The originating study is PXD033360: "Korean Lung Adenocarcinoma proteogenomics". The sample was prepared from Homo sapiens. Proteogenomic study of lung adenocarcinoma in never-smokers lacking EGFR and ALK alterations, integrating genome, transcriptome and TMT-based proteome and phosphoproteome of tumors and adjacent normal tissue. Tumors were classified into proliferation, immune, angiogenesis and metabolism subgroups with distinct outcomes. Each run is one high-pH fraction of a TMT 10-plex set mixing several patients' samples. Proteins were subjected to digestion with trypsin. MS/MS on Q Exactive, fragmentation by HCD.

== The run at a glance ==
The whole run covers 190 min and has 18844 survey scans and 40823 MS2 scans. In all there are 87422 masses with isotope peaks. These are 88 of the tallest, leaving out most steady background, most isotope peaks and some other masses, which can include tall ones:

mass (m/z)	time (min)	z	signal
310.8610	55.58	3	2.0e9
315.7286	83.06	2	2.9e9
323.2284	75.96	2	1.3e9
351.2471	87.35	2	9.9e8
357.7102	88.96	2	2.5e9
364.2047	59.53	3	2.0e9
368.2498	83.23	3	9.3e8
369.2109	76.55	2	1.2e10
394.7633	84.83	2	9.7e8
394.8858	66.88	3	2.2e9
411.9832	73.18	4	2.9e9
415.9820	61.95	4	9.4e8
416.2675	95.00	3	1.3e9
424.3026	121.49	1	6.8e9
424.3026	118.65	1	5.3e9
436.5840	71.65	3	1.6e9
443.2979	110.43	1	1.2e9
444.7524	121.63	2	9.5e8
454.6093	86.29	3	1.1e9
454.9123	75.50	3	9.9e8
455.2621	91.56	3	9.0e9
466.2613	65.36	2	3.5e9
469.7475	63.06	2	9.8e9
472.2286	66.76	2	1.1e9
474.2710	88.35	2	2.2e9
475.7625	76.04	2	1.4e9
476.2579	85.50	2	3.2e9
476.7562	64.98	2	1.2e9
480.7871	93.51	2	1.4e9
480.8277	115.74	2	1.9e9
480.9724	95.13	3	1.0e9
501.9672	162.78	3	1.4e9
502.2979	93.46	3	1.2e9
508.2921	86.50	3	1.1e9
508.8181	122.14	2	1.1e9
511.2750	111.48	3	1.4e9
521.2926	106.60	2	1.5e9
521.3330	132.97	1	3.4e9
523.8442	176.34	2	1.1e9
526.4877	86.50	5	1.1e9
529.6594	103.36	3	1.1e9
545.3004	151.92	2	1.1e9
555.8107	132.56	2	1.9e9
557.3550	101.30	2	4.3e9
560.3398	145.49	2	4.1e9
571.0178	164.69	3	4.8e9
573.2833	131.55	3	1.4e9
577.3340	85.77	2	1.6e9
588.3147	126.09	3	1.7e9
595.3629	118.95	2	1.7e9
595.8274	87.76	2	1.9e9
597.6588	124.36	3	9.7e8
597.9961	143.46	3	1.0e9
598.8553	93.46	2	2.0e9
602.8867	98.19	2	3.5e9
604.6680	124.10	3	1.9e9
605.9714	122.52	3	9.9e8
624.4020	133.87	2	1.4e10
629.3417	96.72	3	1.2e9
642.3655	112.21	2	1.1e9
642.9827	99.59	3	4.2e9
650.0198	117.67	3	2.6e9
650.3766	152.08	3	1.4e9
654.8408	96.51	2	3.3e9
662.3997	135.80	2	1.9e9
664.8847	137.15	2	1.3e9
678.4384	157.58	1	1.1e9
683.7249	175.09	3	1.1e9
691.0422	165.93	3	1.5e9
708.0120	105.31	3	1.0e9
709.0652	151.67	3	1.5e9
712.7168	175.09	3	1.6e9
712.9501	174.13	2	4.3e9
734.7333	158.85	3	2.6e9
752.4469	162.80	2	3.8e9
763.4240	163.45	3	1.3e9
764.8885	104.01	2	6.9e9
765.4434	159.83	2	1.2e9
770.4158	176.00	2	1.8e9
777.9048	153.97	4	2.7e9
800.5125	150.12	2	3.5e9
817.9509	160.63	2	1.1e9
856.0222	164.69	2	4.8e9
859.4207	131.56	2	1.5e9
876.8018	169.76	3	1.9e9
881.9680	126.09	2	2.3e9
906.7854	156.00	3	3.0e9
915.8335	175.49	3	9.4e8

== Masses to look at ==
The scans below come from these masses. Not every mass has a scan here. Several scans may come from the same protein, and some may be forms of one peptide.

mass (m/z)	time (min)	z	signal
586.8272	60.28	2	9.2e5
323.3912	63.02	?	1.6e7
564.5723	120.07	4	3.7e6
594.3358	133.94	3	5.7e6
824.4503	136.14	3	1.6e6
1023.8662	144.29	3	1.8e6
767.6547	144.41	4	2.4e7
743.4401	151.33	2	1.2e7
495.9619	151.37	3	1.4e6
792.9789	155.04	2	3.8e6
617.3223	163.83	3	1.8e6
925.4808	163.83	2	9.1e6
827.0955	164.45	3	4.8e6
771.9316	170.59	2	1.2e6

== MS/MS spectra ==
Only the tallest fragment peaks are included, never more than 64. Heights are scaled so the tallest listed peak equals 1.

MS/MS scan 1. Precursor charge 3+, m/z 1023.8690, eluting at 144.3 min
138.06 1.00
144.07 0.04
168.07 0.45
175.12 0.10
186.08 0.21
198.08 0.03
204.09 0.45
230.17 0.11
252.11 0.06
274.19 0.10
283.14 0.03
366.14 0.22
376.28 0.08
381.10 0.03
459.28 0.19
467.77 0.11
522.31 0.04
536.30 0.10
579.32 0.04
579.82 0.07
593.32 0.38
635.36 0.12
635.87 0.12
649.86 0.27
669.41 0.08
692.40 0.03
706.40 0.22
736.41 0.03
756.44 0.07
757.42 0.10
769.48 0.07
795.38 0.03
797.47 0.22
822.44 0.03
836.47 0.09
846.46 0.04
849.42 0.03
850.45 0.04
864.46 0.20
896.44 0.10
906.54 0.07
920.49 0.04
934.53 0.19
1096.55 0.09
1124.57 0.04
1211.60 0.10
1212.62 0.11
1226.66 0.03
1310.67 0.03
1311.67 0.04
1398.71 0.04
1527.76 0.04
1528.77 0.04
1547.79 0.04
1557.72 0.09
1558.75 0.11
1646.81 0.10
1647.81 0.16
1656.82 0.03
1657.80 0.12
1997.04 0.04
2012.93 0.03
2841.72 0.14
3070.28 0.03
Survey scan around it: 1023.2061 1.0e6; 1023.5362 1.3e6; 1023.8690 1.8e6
Call: [TMT6plex]-TQPLQHHNLLVC[Carbamidomethyl]SVSGFYPGSIEVR at M+2
Confidence: 0.99
Peak annotations: 175.12: y1; 230.17: whole tag; 274.19: y2; 459.28: b2; 467.77: b6++; 536.30: b7++; 593.32: b8++; 649.86: b9++; 669.41: b4; 706.40: b10++; 757.42: y7; 769.48: a5; 797.47: b5; 906.54: a6; 920.49: y8; 934.53: b6; 1124.57: y10; 1211.60: y11; 1310.67: y12; 1311.67: y12 isotope; 1557.72: y14; 1656.82: y15; 1997.04: y18

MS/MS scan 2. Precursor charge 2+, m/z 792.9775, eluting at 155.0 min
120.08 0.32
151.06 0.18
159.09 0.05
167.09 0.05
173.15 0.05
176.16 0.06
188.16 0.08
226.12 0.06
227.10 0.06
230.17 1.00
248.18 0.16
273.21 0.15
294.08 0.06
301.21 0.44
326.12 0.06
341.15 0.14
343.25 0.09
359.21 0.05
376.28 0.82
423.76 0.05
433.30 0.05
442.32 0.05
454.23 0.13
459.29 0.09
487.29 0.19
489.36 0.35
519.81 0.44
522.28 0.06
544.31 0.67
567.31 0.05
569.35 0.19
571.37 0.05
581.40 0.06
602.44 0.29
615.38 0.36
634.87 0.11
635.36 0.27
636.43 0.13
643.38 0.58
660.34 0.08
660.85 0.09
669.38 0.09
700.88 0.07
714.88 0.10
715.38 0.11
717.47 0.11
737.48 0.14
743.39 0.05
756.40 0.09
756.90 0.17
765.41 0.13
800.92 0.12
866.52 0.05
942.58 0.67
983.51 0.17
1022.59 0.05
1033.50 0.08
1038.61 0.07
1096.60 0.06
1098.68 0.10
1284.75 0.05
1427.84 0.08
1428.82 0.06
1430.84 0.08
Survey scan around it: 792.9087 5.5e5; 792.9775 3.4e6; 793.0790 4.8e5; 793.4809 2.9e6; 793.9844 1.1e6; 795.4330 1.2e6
Call: [TMT6plex]-AWGVPQDLIK[TMT6plex]
Confidence: 0.99
Peak annotations: 159.09: Imm-W; 226.12: int. PQ; 230.17: whole tag; 273.21: a1; 301.21: b1; 341.15: int. PQD; 376.28: y1; 454.23: int. PQDL; 459.29: a2; 487.29: b2; 489.36: y2; 544.31: b3; 567.31: int. PQDLI; 602.44: y3; 615.38: a4; 643.38: b4; 717.47: y4; 942.58: y6; 983.51: b7; 1096.60: b8; 1098.68: y8; 1284.75: y9

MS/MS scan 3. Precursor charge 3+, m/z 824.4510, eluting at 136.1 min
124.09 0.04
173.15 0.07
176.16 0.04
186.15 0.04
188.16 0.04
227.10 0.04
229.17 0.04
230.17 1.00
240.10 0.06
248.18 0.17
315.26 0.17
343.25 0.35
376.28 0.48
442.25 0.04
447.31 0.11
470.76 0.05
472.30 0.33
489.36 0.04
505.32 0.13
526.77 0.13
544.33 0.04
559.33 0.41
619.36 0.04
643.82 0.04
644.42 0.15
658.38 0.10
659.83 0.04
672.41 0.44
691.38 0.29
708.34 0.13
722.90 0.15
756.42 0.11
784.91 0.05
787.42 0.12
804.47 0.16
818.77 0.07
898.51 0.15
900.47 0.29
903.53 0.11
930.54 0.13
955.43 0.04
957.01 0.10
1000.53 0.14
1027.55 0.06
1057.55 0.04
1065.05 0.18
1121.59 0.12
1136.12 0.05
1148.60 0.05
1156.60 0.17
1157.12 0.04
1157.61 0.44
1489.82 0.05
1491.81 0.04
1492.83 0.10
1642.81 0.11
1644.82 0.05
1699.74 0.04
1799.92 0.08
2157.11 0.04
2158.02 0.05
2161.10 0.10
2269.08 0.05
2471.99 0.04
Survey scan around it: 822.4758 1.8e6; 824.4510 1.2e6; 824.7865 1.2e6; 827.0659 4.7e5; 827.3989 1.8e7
Call: [TMT6plex]-LESLPEEEQQRVLGEEK[TMT6plex]
Confidence: 0.99
Peak annotations: 227.10: int. PE; 230.17: whole tag; 315.26: a1; 343.25: b1; 376.28: y1; 472.30: b2; 505.32: y2; 559.33: b3; 644.42: a4; 658.38: y9++; 672.41: b4; 691.38: y4; 722.90: y10++; 784.91: b11++; 787.42: y11++; 804.47: y5; 818.77: prec-NH3+++; 898.51: b6; 900.47: y13++; 903.53: y6; 957.01: y14++; 1000.53: y15++; 1027.55: b7; 1065.05: y16++; 1156.60: b8; 1799.92: y13

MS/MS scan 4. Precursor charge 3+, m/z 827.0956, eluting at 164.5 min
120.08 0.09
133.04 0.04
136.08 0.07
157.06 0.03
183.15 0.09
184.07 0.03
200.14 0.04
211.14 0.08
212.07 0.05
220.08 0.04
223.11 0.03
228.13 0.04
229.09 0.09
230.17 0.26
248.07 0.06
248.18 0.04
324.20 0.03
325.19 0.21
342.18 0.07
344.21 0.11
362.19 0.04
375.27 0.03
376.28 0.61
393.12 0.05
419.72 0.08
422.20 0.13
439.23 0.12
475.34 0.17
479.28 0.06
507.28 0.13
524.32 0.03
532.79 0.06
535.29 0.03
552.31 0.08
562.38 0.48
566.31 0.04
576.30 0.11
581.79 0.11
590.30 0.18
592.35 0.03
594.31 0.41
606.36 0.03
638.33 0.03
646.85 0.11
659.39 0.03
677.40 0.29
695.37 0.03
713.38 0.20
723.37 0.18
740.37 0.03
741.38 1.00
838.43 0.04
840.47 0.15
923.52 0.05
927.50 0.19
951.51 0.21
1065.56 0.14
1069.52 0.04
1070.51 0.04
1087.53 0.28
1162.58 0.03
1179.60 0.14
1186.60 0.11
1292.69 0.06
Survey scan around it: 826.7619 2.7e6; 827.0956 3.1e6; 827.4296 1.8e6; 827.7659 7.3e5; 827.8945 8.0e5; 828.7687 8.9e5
Call: [TMT6plex]-NYSFPLNNLVC[Carbamidomethyl]SYDSVK[TMT6plex] at M+1
Confidence: 0.99
Peak annotations: 120.08: Imm-F; 133.04: Imm-C(cam); 136.08: Imm-Y; 183.15: int. PL-CO; 200.14: int. LN-CO; 211.14: int. PL; 220.08: int. C[Carbamidomethyl]S-CO; 228.13: int. LN; 229.09: int. NN; 230.17: whole tag; 248.07: int. C[Carbamidomethyl]S; 325.19: int. PLN; 342.18: int. LNN; 344.21: b1; 376.28: y1; 439.23: int. PLNN; 475.34: y2; 479.28: a2; 507.28: b2; 552.31: int. PLNNL; 562.38: y3; 566.31: a3; 576.30: b3-H2O; 594.31: b3; 659.39: y4-H2O; 677.40: y4; 713.38: a4; 723.37: b4-H2O; 741.38: b4; 838.43: b5; 840.47: y5; 923.52: a6; 927.50: y6; 951.51: b6; 1065.56: b7; 1069.52: y7-H2O; 1087.53: y7; 1162.58: b8-NH3; 1179.60: b8; 1186.60: y8; 1292.69: b9

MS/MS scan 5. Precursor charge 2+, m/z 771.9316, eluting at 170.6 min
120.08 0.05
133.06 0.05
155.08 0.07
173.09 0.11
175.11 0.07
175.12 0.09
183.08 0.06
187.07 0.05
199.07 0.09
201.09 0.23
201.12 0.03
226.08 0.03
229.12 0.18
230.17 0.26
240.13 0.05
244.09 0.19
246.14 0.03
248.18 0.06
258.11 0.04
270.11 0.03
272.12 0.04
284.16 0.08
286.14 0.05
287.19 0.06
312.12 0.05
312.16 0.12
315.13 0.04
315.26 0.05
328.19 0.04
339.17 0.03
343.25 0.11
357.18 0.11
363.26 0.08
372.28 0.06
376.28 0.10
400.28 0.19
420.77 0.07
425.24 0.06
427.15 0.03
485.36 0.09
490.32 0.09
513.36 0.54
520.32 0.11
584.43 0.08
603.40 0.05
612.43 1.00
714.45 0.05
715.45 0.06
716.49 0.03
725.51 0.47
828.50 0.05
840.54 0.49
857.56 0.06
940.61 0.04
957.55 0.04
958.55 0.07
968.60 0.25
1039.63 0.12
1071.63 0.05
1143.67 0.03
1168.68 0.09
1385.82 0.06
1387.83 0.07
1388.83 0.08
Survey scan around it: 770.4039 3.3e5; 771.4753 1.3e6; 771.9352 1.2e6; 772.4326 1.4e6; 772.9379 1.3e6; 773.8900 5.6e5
Call: [TMT6plex]-LGLVLDQAEAEGV
Confidence: 0.99
Peak annotations: 173.09: int. AE-CO; 175.11: y2; 183.08: int. AE-H2O; 187.07: int. EG; 201.09: int. AE; 201.12: int. LD-CO; 229.12: int. LD; 230.17: whole tag; 244.09: int. DQ; 258.11: int. AEG; 272.12: int. AEA; 286.14: y3-H2O; 315.13: int. DQA; 315.26: a1; 328.19: int. VLD; 343.25: b1; 357.18: y4-H2O; 372.28: a2; 400.28: b2; 485.36: a3; 513.36: b3; 584.43: a4; 612.43: b4; 725.51: b5; 840.54: b6; 940.61: a7; 968.60: b7; 1039.63: b8; 1168.68: b9

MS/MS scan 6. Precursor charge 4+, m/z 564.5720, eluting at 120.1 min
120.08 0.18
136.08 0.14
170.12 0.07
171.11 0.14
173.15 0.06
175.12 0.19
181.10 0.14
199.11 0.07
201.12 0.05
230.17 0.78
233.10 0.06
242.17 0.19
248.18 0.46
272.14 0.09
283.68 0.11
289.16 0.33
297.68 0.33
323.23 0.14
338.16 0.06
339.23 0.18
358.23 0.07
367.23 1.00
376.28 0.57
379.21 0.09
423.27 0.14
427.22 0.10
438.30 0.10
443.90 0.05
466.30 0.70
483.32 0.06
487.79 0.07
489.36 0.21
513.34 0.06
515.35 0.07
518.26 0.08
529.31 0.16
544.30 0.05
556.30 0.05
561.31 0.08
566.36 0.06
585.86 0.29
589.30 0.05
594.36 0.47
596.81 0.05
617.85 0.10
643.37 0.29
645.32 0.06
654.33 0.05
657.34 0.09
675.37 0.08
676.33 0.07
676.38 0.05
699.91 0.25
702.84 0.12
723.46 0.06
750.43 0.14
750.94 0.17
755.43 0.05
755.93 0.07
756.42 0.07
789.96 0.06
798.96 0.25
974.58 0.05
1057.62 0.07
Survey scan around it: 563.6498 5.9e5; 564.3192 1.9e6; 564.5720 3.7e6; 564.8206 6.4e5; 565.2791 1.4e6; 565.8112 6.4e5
Call: [TMT6plex]-HVQPTLDLM[Oxidation]EAELRK[TMT6plex] at M+1
Confidence: 0.99
Peak annotations: 230.17: whole tag; 297.68: b3++; 323.23: y3++; 339.23: a1; 367.23: b1; 376.28: y1; 423.27: y5++; 427.22: int. PTLD; 438.30: a2; 466.30: b2; 487.79: y6++; 515.35: y2-NH3; 529.31: y7-CH4SO++; 561.31: y7++; 566.36: a3; 585.86: y8-CH4SO++; 594.36: b3; 617.85: y8++; 643.37: y9-CH4SO++; 675.37: y9++; 974.58: y6; 1057.62: y7-CH4SO

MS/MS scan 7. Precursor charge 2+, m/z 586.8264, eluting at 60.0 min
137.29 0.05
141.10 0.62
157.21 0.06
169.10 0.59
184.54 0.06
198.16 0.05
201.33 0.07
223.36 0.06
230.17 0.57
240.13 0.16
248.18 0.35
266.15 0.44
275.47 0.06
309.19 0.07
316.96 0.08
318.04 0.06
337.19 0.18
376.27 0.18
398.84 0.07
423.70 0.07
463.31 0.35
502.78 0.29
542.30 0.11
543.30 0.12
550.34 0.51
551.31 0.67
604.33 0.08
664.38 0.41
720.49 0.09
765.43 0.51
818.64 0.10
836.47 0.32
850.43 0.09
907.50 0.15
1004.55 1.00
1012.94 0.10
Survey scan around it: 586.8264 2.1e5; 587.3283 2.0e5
Call: APPAATNSSK[TMT6plex]
Confidence: 0.99
Peak annotations: 141.10: a2; 169.10: b2; 230.17: whole tag; 240.13: int. PAA; 266.15: b3; 309.19: a4; 337.19: b4; 376.27: y1; 463.31: y2; 502.78: y8++; 542.30: y9-H2O++; 550.34: y3; 551.31: y9++; 664.38: y4; 765.43: y5; 836.47: y6; 907.50: y7; 1004.55: y8

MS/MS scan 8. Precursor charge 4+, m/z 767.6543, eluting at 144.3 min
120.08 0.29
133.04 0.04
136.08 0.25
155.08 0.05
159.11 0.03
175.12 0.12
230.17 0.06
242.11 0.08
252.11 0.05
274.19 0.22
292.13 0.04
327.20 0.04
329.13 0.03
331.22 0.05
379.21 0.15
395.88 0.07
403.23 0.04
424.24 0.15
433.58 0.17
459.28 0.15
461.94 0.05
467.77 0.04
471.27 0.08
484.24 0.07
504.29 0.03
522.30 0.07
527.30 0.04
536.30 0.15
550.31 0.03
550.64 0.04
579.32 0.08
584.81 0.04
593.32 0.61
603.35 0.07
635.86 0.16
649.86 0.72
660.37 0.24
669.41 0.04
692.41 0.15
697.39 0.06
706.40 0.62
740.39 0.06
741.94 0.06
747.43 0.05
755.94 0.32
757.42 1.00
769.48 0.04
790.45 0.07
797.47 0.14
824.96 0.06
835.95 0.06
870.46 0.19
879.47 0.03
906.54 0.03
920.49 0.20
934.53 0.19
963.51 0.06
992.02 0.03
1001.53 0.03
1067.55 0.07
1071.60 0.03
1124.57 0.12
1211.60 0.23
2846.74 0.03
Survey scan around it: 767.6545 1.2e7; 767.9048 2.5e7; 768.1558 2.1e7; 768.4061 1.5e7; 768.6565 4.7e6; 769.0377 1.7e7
Call: [TMT6plex]-TQPLQHHNLLVC[Carbamidomethyl]SVSGFYPGSIEVR
Confidence: 0.99
Peak annotations: 120.08: Imm-F; 133.04: Imm-C(cam); 136.08: Imm-Y; 155.08: int. PG; 175.12: y1; 230.17: whole tag; 242.11: int. PGS; 252.11: int. HN; 274.19: y2; 292.13: int. SGF; 331.22: b1; 379.21: y7++; 395.88: b8+++; 403.23: y3; 433.58: b9+++; 459.28: b2; 467.77: b6++; 471.27: b10+++; 484.24: int. PGSIE; 504.29: b11+++; 536.30: b7++; 584.81: b8-NH3++; 593.32: b8++; 603.35: y5; 649.86: b9++; 660.37: y6; 669.41: b4; 697.39: b10-H2O++; 706.40: b10++; 740.39: y7-NH3; 747.43: b11-NH3++; 755.94: b11++; 757.42: y7; 769.48: a5; 797.47: b5; 835.95: b12++; 879.47: b13++; 920.49: y8; 934.53: b6; 963.51: b15-H2O++; 992.02: b16-H2O++; 1067.55: y9; 1071.60: b7; 1124.57: y10; 1211.60: y11

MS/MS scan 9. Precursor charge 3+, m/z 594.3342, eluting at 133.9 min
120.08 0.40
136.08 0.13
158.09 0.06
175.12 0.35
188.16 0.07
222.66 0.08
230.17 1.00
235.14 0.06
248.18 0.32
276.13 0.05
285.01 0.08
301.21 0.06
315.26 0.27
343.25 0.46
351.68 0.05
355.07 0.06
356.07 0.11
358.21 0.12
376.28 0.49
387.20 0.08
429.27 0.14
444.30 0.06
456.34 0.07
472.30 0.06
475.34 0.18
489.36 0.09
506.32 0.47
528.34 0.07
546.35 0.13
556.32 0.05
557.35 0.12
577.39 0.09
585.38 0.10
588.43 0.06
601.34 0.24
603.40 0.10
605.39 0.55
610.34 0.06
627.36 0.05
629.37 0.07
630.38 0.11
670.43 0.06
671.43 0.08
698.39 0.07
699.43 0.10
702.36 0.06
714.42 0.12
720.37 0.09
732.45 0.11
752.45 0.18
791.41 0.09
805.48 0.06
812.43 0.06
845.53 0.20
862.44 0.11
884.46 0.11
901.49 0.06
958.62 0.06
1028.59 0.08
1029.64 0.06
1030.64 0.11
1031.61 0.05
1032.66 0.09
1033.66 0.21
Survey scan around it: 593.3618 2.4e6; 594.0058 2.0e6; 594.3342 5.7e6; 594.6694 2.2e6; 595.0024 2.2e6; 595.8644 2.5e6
Call: [TMT6plex]-IYVFQGEAAEIRR
Confidence: 0.99
Peak annotations: 120.08: Imm-F; 136.08: Imm-Y; 158.09: y1-NH3; 175.12: y1; 222.66: y3++; 230.17: whole tag; 315.26: a1; 343.25: b1; 358.21: y6++; 444.30: y3; 506.32: b2; 556.32: y4-NH3; 577.39: a3; 605.39: b3; 627.36: y5-NH3; 698.39: y6-NH3; 752.45: b4; 884.46: y8-NH3; 901.49: y8

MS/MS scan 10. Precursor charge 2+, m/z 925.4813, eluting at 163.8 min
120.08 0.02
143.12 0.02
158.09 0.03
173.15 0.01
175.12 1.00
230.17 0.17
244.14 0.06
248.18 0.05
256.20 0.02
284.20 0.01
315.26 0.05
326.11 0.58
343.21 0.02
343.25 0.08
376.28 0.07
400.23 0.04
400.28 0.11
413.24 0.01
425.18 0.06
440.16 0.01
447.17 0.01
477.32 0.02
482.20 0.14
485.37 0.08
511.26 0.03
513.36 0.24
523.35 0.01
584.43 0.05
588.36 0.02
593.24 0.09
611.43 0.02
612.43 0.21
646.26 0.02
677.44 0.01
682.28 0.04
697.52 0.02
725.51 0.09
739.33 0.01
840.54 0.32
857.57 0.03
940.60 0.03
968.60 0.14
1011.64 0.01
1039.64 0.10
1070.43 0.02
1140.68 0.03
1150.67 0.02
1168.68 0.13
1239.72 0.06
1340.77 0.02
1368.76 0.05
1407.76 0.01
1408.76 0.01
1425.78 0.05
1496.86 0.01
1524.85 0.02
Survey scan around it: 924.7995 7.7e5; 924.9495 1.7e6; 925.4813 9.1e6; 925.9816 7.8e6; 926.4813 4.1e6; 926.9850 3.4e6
Against scan 5, the neutral mass is about 307.10 Da heavier. Shared peaks include that scan's b2, b3, b4, b5, b6, b7, b8 and b9. Moved by the same mass: scan 5's y2 to 482.20 (y4 here).
Call: [TMT6plex]-LGLVLDQAEAEGVC[Trioxidation]R
Confidence: 0.90
Peak annotations: 158.09: y1-NH3; 175.12: y1; 230.17: whole tag; 315.26: a1; 326.11: y2; 343.25: b1; 400.28: b2; 425.18: y3; 482.20: y4; 485.37: a3; 513.36: b3; 584.43: a4; 593.24: y5-H2O; 612.43: b4; 682.28: y6; 697.52: a5; 725.51: b5; 840.54: b6; 940.60: a7; 968.60: b7; 1011.64: a8; 1039.64: b8; 1140.68: a9; 1150.67: b9-H2O; 1168.68: b9; 1239.72: b10; 1340.77: a11; 1368.76: b11; 1408.76: b12-NH3; 1425.78: b12; 1496.86: a13; 1524.85: b13

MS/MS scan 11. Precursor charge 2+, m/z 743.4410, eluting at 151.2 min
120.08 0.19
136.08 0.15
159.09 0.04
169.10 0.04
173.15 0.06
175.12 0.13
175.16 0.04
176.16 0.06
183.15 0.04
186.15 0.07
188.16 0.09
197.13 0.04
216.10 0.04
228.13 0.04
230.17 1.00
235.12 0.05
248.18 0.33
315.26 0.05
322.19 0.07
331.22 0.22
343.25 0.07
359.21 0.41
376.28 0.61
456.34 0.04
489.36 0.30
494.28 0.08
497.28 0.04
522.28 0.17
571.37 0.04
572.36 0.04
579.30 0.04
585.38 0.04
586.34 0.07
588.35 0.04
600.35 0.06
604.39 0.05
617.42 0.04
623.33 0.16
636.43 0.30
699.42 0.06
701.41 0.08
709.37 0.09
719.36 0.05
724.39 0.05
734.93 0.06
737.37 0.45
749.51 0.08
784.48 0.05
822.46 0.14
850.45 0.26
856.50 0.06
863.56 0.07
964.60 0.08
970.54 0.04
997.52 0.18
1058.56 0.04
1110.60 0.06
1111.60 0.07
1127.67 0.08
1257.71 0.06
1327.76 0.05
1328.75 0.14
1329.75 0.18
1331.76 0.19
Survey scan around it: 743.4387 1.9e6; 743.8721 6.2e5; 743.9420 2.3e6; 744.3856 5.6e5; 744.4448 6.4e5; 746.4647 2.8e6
Call: [TMT6plex]-EYTNIFLK[TMT6plex]
Confidence: 0.99
Peak annotations: 120.08: Imm-F; 136.08: Imm-Y; 216.10: int. TN; 228.13: int. NI; 230.17: whole tag; 331.22: a1; 359.21: b1; 376.28: y1; 489.36: y2; 494.28: a2; 522.28: b2; 623.33: b3; 636.43: y3; 709.37: a4; 719.36: b4-H2O; 734.93: prec-NH3++; 737.37: b4; 749.51: y4; 822.46: a5; 850.45: b5; 863.56: y5; 964.60: y6; 997.52: b6; 1110.60: b7; 1111.60: b7 isotope; 1127.67: y7

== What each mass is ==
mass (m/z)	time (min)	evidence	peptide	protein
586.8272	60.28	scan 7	APPAATNSSK[TMT6plex]	UBTF
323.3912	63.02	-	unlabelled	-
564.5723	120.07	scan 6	[TMT6plex]-HVQPTLDLM[Oxidation]EAELRK[TMT6plex] at M+1	CSPG4
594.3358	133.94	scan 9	[TMT6plex]-IYVFQGEAAEIRR	CSPG4
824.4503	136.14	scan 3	[TMT6plex]-LESLPEEEQQRVLGEEK[TMT6plex]	UBTF
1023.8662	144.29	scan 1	[TMT6plex]-TQPLQHHNLLVC[Carbamidomethyl]SVSGFYPGSIEVR at M+2	HLA-DRB3 (or a close relative)
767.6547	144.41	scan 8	[TMT6plex]-TQPLQHHNLLVC[Carbamidomethyl]SVSGFYPGSIEVR	HLA-DRB3 (or a close relative)
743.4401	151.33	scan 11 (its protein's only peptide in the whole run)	[TMT6plex]-EYTNIFLK[TMT6plex]	F9 (rests on one peptide)
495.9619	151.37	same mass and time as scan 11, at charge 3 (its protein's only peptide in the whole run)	[TMT6plex]-EYTNIFLK[TMT6plex]	F9 (rests on one peptide)
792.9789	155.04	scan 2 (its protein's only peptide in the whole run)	[TMT6plex]-AWGVPQDLIK[TMT6plex]	VCPIP1 (rests on one peptide)
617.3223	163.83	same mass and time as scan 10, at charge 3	[TMT6plex]-LGLVLDQAEAEGVC[Trioxidation]R	CAPS
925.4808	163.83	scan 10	[TMT6plex]-LGLVLDQAEAEGVC[Trioxidation]R	CAPS
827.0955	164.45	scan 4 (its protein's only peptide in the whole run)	[TMT6plex]-NYSFPLNNLVC[Carbamidomethyl]SYDSVK[TMT6plex] at M+1	VCPIP1 (rests on one peptide)
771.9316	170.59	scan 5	[TMT6plex]-LGLVLDQAEAEGV	CAPS

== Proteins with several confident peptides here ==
- Scans 2 and 4: 2 peptides of Deubiquitinating protein VCPIP1 (VCPIP1, Q96JH7). These scans cover residues 377-386 and 507-523 of its 1222 residues.
- Scans 3 and 7: 2 peptides of Nucleolar transcription factor 1 (UBTF, P17480). These scans cover residues 362-378 and 550-559 of its 764 residues.
- Scans 5 and 10: 2 peptides of Calcyphosin (CAPS, Q13938). These scans cover residues 139-153 of its 275 residues.
- Scans 6 and 9: 2 peptides of Chondroitin sulfate proteoglycan 4 (CSPG4, Q6UVK1). These scans cover residues 451-465 and 1247-1259 of its 2322 residues.